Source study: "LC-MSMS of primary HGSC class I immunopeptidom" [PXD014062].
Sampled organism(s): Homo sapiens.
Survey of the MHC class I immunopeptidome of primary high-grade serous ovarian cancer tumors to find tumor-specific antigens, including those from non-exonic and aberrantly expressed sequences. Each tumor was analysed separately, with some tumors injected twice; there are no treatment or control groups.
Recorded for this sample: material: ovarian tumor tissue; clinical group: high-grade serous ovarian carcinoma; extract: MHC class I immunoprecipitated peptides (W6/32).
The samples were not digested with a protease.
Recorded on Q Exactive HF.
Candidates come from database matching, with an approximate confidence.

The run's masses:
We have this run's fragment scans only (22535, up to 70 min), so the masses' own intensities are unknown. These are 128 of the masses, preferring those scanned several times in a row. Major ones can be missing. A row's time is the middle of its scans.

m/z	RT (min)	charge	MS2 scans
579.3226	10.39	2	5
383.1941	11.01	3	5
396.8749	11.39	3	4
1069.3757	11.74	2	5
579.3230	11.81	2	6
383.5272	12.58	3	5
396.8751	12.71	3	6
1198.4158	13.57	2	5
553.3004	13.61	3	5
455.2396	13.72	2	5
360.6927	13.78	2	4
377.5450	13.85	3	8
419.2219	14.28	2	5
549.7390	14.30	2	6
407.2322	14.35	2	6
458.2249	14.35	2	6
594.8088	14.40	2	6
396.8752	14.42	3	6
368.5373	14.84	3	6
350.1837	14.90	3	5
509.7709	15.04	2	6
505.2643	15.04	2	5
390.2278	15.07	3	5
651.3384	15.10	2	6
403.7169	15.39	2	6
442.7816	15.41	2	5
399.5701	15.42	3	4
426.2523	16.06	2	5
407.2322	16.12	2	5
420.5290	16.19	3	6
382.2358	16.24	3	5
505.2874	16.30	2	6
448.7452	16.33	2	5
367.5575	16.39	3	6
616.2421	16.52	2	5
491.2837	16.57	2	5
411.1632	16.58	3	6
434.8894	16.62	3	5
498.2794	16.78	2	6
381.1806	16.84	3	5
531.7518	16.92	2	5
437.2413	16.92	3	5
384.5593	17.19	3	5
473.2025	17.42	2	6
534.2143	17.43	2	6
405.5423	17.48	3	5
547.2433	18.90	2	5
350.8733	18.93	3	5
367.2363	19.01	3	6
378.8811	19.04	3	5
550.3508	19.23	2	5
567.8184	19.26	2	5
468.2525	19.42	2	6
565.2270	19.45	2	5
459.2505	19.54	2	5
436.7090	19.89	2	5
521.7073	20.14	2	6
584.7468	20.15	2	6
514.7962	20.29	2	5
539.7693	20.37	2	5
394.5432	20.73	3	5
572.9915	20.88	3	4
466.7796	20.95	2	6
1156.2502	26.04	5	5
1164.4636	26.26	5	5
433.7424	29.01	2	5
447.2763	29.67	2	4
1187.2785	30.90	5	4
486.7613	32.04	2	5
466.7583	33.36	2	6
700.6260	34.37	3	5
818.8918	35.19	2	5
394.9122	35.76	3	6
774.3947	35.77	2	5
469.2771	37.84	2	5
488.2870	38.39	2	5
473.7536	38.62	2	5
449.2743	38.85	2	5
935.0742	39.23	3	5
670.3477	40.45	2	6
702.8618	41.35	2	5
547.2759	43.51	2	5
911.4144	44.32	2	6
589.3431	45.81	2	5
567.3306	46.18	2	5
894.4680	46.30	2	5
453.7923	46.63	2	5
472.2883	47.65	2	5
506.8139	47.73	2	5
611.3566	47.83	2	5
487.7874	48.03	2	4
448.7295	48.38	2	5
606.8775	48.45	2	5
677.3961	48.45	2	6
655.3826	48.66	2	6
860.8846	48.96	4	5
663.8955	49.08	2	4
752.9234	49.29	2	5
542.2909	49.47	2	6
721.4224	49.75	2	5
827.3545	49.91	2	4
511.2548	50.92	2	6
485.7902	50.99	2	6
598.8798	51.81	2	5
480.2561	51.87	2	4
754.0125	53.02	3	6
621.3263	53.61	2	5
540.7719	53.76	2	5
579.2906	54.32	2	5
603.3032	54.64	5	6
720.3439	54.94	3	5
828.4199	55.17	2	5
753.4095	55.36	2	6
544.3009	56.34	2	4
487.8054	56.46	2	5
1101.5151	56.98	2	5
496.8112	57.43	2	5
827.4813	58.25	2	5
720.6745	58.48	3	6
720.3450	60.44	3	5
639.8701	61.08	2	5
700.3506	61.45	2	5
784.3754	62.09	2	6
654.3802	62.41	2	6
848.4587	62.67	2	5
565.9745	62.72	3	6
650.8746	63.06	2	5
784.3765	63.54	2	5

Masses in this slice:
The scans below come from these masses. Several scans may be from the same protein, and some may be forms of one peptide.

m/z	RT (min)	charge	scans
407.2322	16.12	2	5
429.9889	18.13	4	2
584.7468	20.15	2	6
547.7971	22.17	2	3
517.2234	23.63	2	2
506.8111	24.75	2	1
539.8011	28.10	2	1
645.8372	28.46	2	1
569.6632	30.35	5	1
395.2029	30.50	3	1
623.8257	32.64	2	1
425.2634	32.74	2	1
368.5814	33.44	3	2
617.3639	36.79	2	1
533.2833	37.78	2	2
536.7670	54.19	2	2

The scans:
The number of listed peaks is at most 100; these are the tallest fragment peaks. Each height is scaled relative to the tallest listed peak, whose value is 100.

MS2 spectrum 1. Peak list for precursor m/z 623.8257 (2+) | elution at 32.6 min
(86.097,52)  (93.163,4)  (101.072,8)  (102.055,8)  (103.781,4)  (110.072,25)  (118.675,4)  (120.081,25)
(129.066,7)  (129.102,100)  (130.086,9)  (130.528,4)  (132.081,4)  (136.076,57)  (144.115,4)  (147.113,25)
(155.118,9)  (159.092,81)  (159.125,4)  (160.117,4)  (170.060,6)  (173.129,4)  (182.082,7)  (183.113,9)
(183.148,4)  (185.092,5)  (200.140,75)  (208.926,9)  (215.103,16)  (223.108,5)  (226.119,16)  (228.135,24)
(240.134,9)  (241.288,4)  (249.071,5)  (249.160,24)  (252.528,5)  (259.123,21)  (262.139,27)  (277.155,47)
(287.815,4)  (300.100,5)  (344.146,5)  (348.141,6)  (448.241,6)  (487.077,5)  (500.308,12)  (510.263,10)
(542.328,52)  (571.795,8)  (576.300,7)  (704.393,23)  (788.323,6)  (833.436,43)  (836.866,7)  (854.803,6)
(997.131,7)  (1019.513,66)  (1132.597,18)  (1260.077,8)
Best match: NLWEKQSVDK [99%]
From: Caldesmon (CALD1, Q05682)
What each peak is: 147.113 y1; 262.139 y2; 448.241 y4; 576.300 y5; 704.393 y6; 833.436 y7; 1019.513 y8; 510.263 y8++; 1132.597 y9; 228.135 b2; 129.102 y1-H2O; 130.086 y1-NH3; 200.140 a2; 215.103 int(VD); 86.097 imm L/I; 101.072 imm Q; 102.055 imm E; 159.092 imm W

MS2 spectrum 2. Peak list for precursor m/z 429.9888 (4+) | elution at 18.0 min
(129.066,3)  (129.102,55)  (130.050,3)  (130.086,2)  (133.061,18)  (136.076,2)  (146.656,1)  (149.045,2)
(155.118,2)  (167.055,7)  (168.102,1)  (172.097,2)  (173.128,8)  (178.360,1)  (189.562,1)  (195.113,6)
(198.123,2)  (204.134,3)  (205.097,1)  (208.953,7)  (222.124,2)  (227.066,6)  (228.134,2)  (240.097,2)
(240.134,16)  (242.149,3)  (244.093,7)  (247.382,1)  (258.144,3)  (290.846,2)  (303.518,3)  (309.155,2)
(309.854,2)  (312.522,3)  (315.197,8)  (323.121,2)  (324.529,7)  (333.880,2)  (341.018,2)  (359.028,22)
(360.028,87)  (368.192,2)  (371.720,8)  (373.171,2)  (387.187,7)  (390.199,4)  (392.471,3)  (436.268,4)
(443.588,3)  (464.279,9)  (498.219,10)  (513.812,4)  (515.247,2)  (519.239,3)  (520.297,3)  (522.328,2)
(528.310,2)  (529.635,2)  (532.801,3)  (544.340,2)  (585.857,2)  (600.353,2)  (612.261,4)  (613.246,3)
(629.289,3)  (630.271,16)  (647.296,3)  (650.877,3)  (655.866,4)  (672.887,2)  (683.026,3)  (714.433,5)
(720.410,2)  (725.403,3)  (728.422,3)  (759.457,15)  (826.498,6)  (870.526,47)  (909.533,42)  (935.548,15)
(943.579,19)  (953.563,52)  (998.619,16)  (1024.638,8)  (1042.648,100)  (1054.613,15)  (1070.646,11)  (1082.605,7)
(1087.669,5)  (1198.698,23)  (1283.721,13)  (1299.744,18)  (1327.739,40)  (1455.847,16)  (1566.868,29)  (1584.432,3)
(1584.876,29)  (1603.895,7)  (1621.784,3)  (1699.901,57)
Best match: TGRLRGTKTVQEKEN [99%]
From: Large ribosomal subunit protein uL2 (RPL8, P62917)
What each peak is: 133.061 y1; 390.199 y3; 519.239 y4; 647.296 y5; 520.297 y13+++; 371.720 b7++; 870.526 b8; 290.846 b8+++; 324.529 b9+++; 1070.646 b10; 1198.698 b11; 1327.739 b12; 1455.847 b13; 728.422 b13++; 1584.876 b14; 244.093 y2-H2O; 373.171 y3-NH3; 629.289 y5-H2O; 630.271 y5-NH3; 725.403 b7-NH3; 953.563 b9-H2O; 655.866 b12-NH3++; 1566.868 b14-H2O; 1042.648 a10; 1299.744 a12; 387.187 int(EKE); 515.247 int(QEKE)

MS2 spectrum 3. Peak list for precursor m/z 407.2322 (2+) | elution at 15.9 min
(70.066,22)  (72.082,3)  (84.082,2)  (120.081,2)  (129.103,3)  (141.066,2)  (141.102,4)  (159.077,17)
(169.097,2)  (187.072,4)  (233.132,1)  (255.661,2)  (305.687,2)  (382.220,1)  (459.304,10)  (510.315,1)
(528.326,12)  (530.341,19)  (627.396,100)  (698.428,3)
Best match: DAPAGRKV [99%]
From: Large ribosomal subunit protein uL2 (RPL8, P62917)
What each peak is: 459.304 y4; 530.341 y5; 627.396 y6; 698.428 y7; 187.072 b2; 305.687 y6-NH3++; 159.077 a2; 141.102 int(AP-CO); 169.097 int(AP); 382.220 int(PAGR); 510.315 int(PAGRK); 70.066 imm P; 72.082 imm V; 84.082 imm K-NH3

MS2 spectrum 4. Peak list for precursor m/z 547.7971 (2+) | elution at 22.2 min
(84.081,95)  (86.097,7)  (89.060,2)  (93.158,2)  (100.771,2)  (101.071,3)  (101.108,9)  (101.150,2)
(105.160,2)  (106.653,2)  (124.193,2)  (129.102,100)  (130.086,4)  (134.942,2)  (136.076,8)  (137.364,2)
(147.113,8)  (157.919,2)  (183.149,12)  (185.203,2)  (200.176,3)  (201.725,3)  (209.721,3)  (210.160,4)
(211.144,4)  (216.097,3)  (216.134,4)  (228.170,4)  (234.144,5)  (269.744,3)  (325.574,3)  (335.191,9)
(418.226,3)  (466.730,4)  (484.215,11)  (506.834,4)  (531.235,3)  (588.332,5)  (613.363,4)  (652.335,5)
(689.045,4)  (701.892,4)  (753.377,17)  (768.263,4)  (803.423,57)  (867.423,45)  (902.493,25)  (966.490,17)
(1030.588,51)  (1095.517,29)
Best match: KVNTGLM[Oxidation]TSK [99%]
From: CAP-Gly domain-containing linker protein 4 (CLIP4, Q8N3C7)
What each peak is: 147.113 y1; 234.144 y2; 335.191 y3; 652.335 y6; 753.377 y7; 867.423 y8; 966.490 y9; 228.170 b2; 613.363 b6; 129.102 y1-H2O; 130.086 y1-NH3; 216.134 y2-H2O; 418.226 y4-CH4SO; 588.332 y6-CH4SO; 803.423 y8-CH4SO; 902.493 y9-CH4SO; 210.160 b2-H2O; 211.144 b2-NH3; 101.108 a1; 200.176 a2; 84.081 imm K-NH3; 86.097 imm L/I

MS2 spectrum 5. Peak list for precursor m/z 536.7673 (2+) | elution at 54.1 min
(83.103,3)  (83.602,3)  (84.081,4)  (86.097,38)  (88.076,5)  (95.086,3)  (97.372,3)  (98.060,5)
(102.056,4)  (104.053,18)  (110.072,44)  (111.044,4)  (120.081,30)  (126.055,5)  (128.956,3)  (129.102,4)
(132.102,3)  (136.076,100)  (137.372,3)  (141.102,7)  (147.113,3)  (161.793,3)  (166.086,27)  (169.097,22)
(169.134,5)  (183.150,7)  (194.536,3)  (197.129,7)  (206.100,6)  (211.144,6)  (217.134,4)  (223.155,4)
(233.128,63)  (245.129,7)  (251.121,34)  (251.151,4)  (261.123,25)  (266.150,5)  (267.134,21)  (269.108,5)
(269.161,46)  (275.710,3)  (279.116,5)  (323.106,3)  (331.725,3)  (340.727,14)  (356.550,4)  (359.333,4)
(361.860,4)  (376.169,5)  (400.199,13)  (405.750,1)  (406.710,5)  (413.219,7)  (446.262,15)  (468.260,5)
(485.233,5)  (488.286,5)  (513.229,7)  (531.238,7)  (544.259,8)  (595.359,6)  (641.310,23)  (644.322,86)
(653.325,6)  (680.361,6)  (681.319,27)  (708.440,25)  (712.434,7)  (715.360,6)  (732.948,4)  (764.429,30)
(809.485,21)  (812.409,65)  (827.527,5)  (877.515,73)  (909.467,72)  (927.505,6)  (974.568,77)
Best match: YPPAPFMHI [99%]
From: Ubiquitin-associated protein 2-like (UBAP2L, Q14157)
What each peak is: 132.102 y1; 269.161 y2; 400.199 y3; 644.322 y5; 715.360 y6; 812.409 y7; 406.710 y7++; 909.467 y8; 261.123 b2; 251.151 y2-H2O; 233.128 a2; 141.102 int(PA-CO); 169.097 int(PA); 217.134 int(PF-CO); 245.129 int(PF); 251.121 int(FM-CO); 266.150 int(PPA); 269.108 int(MH); 279.116 int(FM); 376.169 int(PFM); 413.219 int(PAPF); 513.229 int(PFMH); 544.259 int(PAPFM); 641.310 int(PPAPFM); 681.319 int(PAPFMH); 86.097 imm L/I; 104.053 imm M; 110.072 imm H; 120.081 imm F; 136.076 imm Y

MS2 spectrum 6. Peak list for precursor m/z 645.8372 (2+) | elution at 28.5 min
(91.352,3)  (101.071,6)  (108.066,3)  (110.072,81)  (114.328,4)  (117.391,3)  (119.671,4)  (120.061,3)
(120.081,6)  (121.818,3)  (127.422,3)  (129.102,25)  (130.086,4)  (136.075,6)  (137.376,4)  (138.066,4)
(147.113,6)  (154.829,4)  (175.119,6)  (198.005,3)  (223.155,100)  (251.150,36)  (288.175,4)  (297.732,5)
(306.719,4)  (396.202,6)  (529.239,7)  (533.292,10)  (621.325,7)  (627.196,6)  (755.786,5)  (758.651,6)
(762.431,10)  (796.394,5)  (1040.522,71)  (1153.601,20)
Best match: HIYDTKLGTDK [99%]
From: Calponin-2 (CNN2, Q99439)
What each peak is: 147.113 y1; 533.292 y5; 762.431 y7; 1040.522 y9; 1153.601 y10; 251.150 b2; 529.239 b4; 129.102 y1-H2O; 130.086 y1-NH3; 396.202 b3-H2O; 223.155 a2; 110.072 imm H; 136.075 imm Y

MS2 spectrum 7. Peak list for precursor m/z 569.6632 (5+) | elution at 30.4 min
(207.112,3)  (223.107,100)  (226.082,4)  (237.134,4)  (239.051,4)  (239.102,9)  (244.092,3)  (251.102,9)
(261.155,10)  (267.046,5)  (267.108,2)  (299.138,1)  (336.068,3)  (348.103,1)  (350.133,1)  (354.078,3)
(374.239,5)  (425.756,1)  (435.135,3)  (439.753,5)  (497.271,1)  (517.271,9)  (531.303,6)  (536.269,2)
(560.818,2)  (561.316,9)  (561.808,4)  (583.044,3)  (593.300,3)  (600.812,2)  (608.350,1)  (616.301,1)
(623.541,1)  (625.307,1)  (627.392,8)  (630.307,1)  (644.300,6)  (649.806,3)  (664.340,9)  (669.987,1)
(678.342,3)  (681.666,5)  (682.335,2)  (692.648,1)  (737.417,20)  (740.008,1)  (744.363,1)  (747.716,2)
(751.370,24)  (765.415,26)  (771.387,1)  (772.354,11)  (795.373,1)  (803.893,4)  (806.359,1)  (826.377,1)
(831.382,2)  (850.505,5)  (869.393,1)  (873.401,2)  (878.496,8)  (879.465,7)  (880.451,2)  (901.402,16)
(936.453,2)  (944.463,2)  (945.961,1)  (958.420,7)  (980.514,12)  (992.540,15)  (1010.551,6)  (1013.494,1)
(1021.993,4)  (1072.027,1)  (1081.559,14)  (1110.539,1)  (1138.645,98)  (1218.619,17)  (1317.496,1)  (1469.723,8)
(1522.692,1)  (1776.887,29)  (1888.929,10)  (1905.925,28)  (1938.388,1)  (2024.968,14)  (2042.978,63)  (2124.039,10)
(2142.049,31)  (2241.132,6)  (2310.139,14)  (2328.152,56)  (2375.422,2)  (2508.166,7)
Best match: no confident match

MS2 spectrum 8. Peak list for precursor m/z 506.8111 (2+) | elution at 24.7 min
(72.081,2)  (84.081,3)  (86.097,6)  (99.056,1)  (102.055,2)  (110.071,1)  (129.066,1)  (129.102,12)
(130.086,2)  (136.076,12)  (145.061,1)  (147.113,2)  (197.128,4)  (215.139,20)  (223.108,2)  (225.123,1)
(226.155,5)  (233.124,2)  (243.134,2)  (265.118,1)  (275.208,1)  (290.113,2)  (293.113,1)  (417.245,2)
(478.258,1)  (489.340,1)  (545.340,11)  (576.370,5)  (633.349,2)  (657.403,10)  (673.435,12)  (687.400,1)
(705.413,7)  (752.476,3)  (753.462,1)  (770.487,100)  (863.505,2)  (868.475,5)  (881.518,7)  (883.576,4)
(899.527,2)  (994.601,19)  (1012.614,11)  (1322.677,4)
Best match: ELPKKREL [99%]
From: Zinc finger CCCH domain-containing protein 4 (ZC3H4, Q9UPT8)
What each peak is: 417.245 y3; 545.340 y4; 673.435 y5; 770.487 y6; 883.576 y7; 243.134 b2; 752.476 b6; 881.518 b7; 753.462 y6-NH3; 225.123 b2-H2O; 863.505 b7-H2O; 102.055 a1; 215.139 a2; 1012.614 precursor; 226.155 int(PK); 84.081 imm K-NH3; 86.097 imm L/I

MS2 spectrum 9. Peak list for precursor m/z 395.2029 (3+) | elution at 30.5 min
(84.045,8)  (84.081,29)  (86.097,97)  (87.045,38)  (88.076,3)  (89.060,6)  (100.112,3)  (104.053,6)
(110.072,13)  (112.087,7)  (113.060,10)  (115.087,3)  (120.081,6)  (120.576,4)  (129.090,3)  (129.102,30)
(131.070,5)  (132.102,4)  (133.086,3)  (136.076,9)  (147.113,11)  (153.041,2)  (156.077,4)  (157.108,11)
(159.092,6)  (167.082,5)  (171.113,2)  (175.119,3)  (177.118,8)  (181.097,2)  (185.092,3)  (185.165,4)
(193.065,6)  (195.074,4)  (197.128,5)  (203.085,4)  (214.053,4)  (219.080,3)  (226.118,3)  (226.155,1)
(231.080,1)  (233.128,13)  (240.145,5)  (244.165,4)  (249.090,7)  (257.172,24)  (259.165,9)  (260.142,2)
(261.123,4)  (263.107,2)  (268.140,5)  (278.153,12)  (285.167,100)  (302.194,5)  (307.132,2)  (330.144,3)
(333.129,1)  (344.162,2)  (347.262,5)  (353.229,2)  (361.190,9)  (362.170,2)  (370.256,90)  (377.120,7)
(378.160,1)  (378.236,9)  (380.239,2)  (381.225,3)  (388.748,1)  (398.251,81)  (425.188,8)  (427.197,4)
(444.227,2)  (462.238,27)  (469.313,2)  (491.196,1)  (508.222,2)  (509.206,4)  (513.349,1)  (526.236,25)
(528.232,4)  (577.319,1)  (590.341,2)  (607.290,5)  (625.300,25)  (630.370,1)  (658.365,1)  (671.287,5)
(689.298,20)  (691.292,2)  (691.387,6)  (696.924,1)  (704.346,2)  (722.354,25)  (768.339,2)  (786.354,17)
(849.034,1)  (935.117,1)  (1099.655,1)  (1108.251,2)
Best match: RQIPYTM[Oxidation]MK [99%]
From: Solute carrier family 25 member 3 (SLC25A3, Q00325)
What each peak is: 147.113 y1; 278.153 y2; 425.188 y3; 526.236 y4; 689.298 y5; 786.354 y6; 285.167 b2; 398.251 b3; 658.365 b5; 129.102 y1-H2O; 260.142 y2-H2O; 361.190 y3-CH4SO; 462.238 y4-CH4SO; 508.222 y4-H2O; 509.206 y4-NH3; 625.300 y5-CH4SO; 671.287 y5-H2O; 722.354 y6-CH4SO; 768.339 y6-H2O; 268.140 b2-NH3; 380.239 b3-H2O; 381.225 b3-NH3; 257.172 a2; 370.256 a3; 630.370 a5; 231.080 int(TM[Oxidation]-H2O); 233.128 int(PY-CO); 249.090 int(TM[Oxidation]); 261.123 int(PY); 344.162 int(PYT-H2O); 362.170 int(PYT); 84.045 imm Q-NH3; 84.081 imm K-NH3; 86.097 imm L/I; 104.053 imm M; 112.087 imm R-NH3; 136.076 imm Y

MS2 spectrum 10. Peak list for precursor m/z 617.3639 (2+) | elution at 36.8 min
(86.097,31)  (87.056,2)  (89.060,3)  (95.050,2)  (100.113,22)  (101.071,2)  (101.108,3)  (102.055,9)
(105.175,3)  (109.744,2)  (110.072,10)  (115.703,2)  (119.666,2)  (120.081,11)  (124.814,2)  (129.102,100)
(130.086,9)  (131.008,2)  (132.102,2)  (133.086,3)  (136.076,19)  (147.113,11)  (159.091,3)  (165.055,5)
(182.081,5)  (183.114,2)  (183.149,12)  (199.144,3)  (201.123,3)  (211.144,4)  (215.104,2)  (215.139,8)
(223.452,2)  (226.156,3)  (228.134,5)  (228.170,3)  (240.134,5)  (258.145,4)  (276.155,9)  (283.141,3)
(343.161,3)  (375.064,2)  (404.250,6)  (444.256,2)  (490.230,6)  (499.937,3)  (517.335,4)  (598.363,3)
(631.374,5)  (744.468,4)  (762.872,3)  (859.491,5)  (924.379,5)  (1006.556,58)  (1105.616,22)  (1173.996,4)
Best match: KVFDINLKEK [98%]
From: Myeloid cell nuclear differentiation antigen (MNDA, P41218)
What each peak is: 147.113 y1; 276.155 y2; 404.250 y3; 517.335 y4; 631.374 y5; 744.468 y6; 859.491 y7; 1006.556 y8; 1105.616 y9; 228.170 b2; 129.102 y1-H2O; 130.086 y1-NH3; 258.145 y2-H2O; 211.144 b2-NH3; 101.108 a1; 228.134 int(IN); 343.161 int(DIN); 490.230 int(FDIN); 86.097 imm L/I; 87.056 imm N; 102.055 imm E; 120.081 imm F

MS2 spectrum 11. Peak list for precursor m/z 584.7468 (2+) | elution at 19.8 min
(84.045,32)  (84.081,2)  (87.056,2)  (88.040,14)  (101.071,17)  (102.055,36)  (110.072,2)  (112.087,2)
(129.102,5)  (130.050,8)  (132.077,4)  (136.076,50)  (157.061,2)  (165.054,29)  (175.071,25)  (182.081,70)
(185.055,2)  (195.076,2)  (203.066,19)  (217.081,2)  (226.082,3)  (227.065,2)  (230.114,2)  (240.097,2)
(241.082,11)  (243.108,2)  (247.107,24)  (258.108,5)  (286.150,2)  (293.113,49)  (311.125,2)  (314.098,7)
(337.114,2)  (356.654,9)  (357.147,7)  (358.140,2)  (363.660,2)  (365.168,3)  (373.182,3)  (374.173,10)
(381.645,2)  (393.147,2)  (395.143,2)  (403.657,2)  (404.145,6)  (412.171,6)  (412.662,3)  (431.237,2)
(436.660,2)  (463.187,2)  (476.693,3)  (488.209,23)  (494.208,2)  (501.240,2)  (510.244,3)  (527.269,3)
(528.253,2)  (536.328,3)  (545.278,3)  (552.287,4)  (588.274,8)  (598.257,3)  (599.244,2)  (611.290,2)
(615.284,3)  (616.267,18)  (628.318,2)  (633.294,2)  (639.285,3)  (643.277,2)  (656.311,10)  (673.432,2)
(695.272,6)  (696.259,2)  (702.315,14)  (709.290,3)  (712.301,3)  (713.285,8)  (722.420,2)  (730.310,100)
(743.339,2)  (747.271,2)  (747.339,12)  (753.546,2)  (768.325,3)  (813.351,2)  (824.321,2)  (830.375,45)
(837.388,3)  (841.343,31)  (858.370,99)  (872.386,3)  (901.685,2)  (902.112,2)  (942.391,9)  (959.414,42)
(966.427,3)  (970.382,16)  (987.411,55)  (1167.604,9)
Best match: DSERQNQEY [99%]
From: Keratin, type I cytoskeletal 19 (KRT19, P08727) (or a close relative)
What each peak is: 182.081 y1; 311.125 y2; 837.388 y6; 966.427 y7; 203.066 b2; 488.209 b4; 616.267 b5; 730.310 b6; 858.370 b7; 987.411 b8; 494.208 b8++; 293.113 y2-H2O; 185.055 b2-H2O; 314.098 b3-H2O; 598.257 b5-H2O; 599.244 b5-NH3; 712.301 b6-H2O; 713.285 b6-NH3; 356.654 b6-H2O++; 357.147 b6-NH3++; 841.343 b7-NH3; 970.382 b8-NH3; 88.040 a1; 175.071 a2; 588.274 a5; 702.315 a6; 830.375 a7; 959.414 a8; 217.081 int(SE); 230.114 int(QE-CO); 240.097 int(QE-H2O); 243.108 int(QN); 258.108 int(QE); 286.150 int(ER); 373.182 int(SER); 501.240 int(SERQ); 527.269 int(RQNQ); 528.253 int(ERQN); 84.045 imm E-H2O; 87.056 imm N; 101.071 imm Q; 102.055 imm E; 112.087 imm R-NH3; 136.076 imm Y

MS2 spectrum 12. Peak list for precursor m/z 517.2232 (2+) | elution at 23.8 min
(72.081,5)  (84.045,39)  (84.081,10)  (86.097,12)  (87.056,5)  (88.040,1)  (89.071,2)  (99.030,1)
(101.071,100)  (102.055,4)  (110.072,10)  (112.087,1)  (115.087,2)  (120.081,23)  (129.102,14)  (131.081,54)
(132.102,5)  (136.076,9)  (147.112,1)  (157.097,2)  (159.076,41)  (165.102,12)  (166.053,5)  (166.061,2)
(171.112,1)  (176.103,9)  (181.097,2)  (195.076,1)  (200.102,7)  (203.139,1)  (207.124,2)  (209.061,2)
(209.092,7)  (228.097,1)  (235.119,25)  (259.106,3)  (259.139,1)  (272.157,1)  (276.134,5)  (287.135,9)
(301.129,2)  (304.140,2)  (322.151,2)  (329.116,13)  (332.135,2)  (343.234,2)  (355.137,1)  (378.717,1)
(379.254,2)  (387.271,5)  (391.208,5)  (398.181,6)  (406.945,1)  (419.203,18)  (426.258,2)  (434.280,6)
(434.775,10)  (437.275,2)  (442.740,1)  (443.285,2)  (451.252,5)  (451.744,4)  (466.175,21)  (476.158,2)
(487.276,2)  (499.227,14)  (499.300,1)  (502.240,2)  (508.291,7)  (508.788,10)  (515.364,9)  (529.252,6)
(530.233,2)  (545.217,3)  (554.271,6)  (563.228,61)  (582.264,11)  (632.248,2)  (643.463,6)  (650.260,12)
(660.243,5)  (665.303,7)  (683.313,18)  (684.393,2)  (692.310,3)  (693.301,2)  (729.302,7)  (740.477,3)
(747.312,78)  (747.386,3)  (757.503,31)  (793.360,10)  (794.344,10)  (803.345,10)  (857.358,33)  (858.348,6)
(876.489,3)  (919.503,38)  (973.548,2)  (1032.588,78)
Best match: SAQPSPHYM[Oxidation] [99%]
From: Lipoma-preferred partner (LPP, Q93052)
What each peak is: 166.053 y1; 329.116 y2; 466.175 y3; 563.228 y4; 650.260 y5; 747.312 y6; 159.076 b2; 287.135 b3; 102.055 y1-CH4SO; 499.227 y4-CH4SO; 545.217 y4-H2O; 632.248 y5-H2O; 683.313 y6-CH4SO; 729.302 y6-H2O; 857.358 y7-H2O; 858.348 y7-NH3; 131.081 a2; 259.139 a3; 304.140 int(SPH-H2O); 322.151 int(SPH); 398.181 int(PHY); 419.203 int(PSPH); 582.264 int(PSPHY); 84.045 imm Q-NH3; 101.071 imm Q; 110.072 imm H; 136.076 imm Y

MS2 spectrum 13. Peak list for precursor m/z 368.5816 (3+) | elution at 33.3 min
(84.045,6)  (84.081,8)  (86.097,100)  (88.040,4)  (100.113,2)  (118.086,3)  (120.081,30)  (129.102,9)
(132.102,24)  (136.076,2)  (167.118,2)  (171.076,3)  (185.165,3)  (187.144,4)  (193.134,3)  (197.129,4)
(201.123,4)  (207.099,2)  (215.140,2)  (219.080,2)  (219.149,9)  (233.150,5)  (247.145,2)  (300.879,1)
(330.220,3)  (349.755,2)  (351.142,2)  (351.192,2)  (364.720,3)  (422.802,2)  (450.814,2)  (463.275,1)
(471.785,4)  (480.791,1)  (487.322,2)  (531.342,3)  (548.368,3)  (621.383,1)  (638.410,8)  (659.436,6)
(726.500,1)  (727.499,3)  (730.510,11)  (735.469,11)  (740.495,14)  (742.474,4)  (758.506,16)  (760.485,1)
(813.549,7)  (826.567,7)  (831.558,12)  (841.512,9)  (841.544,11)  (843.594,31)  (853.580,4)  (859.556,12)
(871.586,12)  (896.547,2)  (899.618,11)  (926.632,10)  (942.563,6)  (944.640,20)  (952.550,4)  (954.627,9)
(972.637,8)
Best match: FVRKKVITI [99%]
From: Myeloid cell nuclear differentiation antigen (MNDA, P41218)
What each peak is: 132.102 y1; 233.150 y2; 247.145 b2; 531.342 b4; 659.436 b5; 330.220 b5++; 758.506 b6; 871.586 b7; 972.637 b8; 215.140 y2-H2O; 740.495 b6-H2O; 853.580 b7-H2O; 954.627 b8-H2O; 219.149 a2; 730.510 a6; 843.594 a7; 944.640 a8; 84.081 imm K-NH3; 86.097 imm L/I; 120.081 imm F

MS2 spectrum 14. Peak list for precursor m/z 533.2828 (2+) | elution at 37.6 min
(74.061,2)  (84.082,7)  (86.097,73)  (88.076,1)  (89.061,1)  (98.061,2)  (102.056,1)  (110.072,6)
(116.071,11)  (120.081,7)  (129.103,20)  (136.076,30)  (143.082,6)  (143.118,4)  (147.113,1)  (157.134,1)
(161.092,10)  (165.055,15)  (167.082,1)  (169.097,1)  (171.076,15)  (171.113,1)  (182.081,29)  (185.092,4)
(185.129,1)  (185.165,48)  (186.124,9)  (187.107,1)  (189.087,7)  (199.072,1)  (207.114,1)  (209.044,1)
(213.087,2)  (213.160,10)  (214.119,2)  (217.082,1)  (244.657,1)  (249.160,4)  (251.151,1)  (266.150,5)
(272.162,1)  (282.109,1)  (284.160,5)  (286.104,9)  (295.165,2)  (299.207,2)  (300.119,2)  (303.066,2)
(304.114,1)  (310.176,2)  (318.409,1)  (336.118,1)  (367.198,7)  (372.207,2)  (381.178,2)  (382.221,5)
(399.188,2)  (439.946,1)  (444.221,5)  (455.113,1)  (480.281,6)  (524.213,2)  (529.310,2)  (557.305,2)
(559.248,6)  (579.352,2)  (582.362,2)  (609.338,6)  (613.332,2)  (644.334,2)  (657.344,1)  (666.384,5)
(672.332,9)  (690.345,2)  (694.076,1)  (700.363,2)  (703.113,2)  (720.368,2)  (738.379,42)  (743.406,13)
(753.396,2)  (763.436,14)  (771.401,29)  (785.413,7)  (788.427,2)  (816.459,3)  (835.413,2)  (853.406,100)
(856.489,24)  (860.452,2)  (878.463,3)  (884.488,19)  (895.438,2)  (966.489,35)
Best match: VLDERSALY [99%]
From: SAM and SH3 domain-containing protein 1 (SASH1, O94885)
What each peak is: 182.081 y1; 295.165 y2; 609.338 y5; 738.379 y6; 853.406 y7; 966.489 y8; 213.160 b2; 613.332 b5; 700.363 b6; 771.401 b7; 884.488 b8; 720.368 y6-H2O; 310.176 b3-H2O; 753.396 b7-H2O; 185.165 a2; 743.406 a7; 856.489 a8; 157.134 int(AL-CO); 185.129 int(AL); 272.162 int(SAL); 444.221 int(ERSA); 86.097 imm L/I; 102.056 imm E; 136.076 imm Y
Probable second peptide in the scan: STDPSVLGKY, charge 2, m/z 533.77; its peaks: 189.087 b2; 304.114 b3; 367.198 y3; 480.281 y4; 579.352 y5; 666.384 y6; 763.436 y7; 878.463 y8

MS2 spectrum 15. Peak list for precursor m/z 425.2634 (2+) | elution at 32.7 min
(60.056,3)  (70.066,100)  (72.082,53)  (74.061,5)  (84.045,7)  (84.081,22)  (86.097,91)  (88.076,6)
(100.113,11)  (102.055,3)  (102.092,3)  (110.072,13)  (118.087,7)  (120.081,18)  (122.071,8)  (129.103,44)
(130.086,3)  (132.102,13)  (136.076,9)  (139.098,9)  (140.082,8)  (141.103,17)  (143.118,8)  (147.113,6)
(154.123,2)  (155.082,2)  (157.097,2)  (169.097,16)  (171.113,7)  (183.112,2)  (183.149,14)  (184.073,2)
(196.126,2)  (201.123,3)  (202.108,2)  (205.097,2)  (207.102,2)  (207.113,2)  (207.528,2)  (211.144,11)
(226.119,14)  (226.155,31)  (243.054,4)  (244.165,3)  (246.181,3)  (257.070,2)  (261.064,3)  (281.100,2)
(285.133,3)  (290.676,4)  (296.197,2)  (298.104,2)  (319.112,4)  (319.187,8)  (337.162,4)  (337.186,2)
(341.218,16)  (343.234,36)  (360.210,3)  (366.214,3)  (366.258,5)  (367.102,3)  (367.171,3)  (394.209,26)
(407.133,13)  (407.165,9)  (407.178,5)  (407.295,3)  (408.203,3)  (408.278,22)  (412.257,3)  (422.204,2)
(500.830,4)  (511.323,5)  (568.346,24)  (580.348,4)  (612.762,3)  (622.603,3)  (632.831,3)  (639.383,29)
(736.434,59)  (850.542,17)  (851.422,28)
Best match: LPAGPAPKV [99%]
From: Charged multivesicular body protein 4a (CHMP4A, Q9BY43)
What each peak is: 118.087 y1; 246.181 y2; 343.234 y3; 511.323 y5; 568.346 y6; 639.383 y7; 736.434 y8; 211.144 b2; 360.210 y8-NH3++; 183.149 a2; 141.103 int(PA-CO); 155.082 int(GP); 169.097 int(PA); 226.119 int(PAG); 226.155 int(PK); 394.209 int(PAGPA); 70.066 imm P; 72.082 imm V; 84.081 imm K-NH3; 86.097 imm L/I

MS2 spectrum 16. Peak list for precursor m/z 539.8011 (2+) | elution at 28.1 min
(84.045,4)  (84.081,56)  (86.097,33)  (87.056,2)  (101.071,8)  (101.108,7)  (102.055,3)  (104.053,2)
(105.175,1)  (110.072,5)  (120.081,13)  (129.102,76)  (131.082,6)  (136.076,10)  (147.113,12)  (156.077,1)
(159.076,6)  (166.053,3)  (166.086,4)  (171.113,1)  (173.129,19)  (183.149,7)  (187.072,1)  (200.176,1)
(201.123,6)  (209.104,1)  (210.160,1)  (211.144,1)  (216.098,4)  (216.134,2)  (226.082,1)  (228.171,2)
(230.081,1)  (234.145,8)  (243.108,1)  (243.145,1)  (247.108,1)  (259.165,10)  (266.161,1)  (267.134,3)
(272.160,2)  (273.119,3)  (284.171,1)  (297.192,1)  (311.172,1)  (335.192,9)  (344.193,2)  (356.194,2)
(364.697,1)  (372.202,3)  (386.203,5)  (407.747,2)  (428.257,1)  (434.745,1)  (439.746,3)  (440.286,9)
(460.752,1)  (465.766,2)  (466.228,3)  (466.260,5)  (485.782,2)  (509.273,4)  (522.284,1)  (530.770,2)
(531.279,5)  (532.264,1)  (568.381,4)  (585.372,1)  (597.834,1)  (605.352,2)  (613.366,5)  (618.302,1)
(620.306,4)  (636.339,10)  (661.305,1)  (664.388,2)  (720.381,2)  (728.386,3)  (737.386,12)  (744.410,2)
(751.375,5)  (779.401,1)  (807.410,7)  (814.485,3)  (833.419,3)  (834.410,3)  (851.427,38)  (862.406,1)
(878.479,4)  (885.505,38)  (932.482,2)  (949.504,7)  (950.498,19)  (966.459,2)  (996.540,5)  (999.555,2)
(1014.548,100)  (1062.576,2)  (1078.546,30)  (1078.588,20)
Compared with scan 4, this peptide measures about 15.99 Da lighter. Recurring here: scan 4's b2, b6, y1, y2 and y3. Shifted by that mass: that scan's y6 to 636.339, y7 to 737.386, y8 to 851.427, y9 to 950.498.
Best match: KVNTGLMTSK [99%]
From: CAP-Gly domain-containing linker protein 4 (CLIP4, Q8N3C7)
What each peak is: 147.113 y1; 234.145 y2; 335.192 y3; 466.228 y4; 636.339 y6; 737.386 y7; 851.427 y8; 950.498 y9; 228.171 b2; 613.366 b6; 744.410 b7; 932.482 b9; 129.102 y1-H2O; 216.134 y2-H2O; 833.419 y8-H2O; 834.410 y8-NH3; 210.160 b2-H2O; 211.144 b2-NH3; 101.108 a1; 200.176 a2; 585.372 a6; 1078.588 precursor; 272.160 int(TGL); 273.119 int(NTG); 386.203 int(NTGL); 84.081 imm K-NH3; 86.097 imm L/I; 87.056 imm N; 104.053 imm M

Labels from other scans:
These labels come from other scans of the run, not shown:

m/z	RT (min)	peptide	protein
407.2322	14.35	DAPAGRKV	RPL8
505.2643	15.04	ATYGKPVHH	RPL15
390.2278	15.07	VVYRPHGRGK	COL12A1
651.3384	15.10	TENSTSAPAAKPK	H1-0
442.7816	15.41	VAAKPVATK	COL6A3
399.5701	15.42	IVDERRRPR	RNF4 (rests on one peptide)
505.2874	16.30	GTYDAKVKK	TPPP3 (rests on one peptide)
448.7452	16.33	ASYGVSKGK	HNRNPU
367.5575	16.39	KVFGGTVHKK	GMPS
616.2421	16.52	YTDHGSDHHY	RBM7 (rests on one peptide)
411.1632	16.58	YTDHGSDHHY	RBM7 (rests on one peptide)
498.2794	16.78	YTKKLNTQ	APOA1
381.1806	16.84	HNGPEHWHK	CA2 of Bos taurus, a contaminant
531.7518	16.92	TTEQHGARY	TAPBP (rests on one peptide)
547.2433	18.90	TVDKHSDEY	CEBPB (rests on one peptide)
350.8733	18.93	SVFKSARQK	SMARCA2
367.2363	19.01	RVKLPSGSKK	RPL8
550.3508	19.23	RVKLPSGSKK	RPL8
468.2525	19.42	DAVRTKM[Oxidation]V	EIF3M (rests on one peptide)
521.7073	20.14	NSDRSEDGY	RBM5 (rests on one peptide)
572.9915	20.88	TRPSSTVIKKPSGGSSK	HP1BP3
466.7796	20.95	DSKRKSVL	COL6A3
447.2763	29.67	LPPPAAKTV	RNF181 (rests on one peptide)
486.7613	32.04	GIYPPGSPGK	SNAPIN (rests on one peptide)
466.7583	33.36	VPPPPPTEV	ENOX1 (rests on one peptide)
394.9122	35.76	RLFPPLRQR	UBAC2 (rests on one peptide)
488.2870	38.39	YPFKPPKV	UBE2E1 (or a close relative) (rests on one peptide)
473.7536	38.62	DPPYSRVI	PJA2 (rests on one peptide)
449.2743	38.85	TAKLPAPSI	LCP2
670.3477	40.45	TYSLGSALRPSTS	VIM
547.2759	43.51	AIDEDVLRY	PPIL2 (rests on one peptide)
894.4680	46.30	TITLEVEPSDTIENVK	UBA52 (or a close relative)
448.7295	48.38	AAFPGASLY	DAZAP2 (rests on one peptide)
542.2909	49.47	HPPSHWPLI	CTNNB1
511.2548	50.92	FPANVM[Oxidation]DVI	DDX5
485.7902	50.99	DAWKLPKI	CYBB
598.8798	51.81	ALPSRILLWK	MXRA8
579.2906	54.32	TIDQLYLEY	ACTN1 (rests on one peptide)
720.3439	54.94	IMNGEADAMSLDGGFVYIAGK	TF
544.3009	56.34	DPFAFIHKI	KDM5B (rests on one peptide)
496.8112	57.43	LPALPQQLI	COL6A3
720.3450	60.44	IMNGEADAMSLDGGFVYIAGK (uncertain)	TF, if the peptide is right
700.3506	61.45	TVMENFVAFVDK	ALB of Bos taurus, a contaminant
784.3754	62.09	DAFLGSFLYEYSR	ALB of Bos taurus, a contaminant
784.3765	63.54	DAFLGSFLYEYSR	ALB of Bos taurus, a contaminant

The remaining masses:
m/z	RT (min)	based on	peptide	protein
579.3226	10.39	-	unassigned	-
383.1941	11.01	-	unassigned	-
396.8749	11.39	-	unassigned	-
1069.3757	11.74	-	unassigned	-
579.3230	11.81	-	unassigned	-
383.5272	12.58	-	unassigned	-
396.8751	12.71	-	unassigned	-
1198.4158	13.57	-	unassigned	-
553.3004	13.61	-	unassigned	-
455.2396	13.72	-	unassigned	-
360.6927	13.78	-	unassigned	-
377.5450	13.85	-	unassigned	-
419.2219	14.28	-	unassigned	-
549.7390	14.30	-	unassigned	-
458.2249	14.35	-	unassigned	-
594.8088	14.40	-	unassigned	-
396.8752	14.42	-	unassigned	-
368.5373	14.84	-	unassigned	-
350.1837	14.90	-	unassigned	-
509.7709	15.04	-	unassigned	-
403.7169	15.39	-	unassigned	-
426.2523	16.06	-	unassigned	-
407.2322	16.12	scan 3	DAPAGRKV	RPL8
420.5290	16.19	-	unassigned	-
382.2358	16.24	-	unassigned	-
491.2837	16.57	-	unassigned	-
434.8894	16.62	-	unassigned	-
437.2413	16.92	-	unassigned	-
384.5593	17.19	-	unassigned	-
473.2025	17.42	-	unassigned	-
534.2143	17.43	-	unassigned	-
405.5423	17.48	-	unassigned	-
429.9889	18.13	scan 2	TGRLRGTKTVQEKEN	RPL8
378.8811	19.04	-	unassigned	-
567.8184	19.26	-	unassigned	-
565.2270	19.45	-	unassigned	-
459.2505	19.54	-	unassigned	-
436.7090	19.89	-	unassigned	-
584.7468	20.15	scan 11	DSERQNQEY	KRT19 (or a close relative)
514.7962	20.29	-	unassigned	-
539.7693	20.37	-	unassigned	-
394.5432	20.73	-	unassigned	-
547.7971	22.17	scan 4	KVNTGLM[Oxidation]TSK	CLIP4
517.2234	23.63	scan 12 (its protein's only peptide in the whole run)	SAQPSPHYM[Oxidation]	LPP (rests on one peptide)
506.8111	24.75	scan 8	ELPKKREL	ZC3H4
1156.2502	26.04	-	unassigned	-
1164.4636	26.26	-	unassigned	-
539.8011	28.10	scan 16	KVNTGLMTSK	CLIP4
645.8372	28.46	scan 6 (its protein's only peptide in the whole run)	HIYDTKLGTDK	CNN2 (rests on one peptide)
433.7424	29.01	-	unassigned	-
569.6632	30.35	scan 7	unassigned	-
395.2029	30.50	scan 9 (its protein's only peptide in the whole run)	RQIPYTM[Oxidation]MK	SLC25A3 (rests on one peptide)
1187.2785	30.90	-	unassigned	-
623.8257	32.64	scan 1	NLWEKQSVDK	CALD1
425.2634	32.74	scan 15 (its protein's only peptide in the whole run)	LPAGPAPKV	CHMP4A (rests on one peptide)
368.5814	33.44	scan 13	FVRKKVITI	MNDA
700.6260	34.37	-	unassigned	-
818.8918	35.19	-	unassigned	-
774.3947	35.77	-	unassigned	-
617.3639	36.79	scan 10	KVFDINLKEK	MNDA
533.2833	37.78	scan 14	VLDERSALY	SASH1
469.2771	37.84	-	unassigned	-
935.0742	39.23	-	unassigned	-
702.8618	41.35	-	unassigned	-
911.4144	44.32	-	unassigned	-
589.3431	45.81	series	probably an ethoxylated polymer, one of a series 44.026 Da apart in neutral mass	-
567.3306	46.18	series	probably an ethoxylated polymer, one of a series 44.026 Da apart in neutral mass	-
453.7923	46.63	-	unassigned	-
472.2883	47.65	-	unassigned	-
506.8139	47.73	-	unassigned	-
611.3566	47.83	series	probably an ethoxylated polymer, one of a series 44.026 Da apart in neutral mass	-
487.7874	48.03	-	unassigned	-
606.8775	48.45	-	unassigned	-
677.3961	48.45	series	probably an ethoxylated polymer, one of a series 44.026 Da apart in neutral mass	-
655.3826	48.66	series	probably an ethoxylated polymer, one of a series 44.026 Da apart in neutral mass	-
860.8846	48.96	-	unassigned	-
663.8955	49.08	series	probably an ethoxylated polymer, one of a series 44.026 Da apart in neutral mass	-
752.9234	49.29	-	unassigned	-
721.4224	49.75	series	probably an ethoxylated polymer, one of a series 44.026 Da apart in neutral mass	-
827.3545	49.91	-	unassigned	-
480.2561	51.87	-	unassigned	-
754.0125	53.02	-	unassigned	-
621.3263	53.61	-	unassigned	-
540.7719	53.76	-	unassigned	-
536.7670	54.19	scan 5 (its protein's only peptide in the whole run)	YPPAPFMHI	UBAP2L (rests on one peptide)
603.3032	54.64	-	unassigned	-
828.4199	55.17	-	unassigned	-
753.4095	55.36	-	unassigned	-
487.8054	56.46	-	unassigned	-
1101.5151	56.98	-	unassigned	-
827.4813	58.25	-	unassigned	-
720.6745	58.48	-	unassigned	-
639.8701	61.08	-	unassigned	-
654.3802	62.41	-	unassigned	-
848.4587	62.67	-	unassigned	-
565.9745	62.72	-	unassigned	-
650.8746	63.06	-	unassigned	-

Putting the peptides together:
- Scans 2 and 3: 2 peptides of Large ribosomal subunit protein uL2 (RPL8, P62917). These scans cover residues 228-235 and 243-257 of its 257 residues.
- Scans 10 and 13: 2 peptides of Myeloid cell nuclear differentiation antigen (MNDA, P41218). These scans cover residues 250-268 of its 407 residues.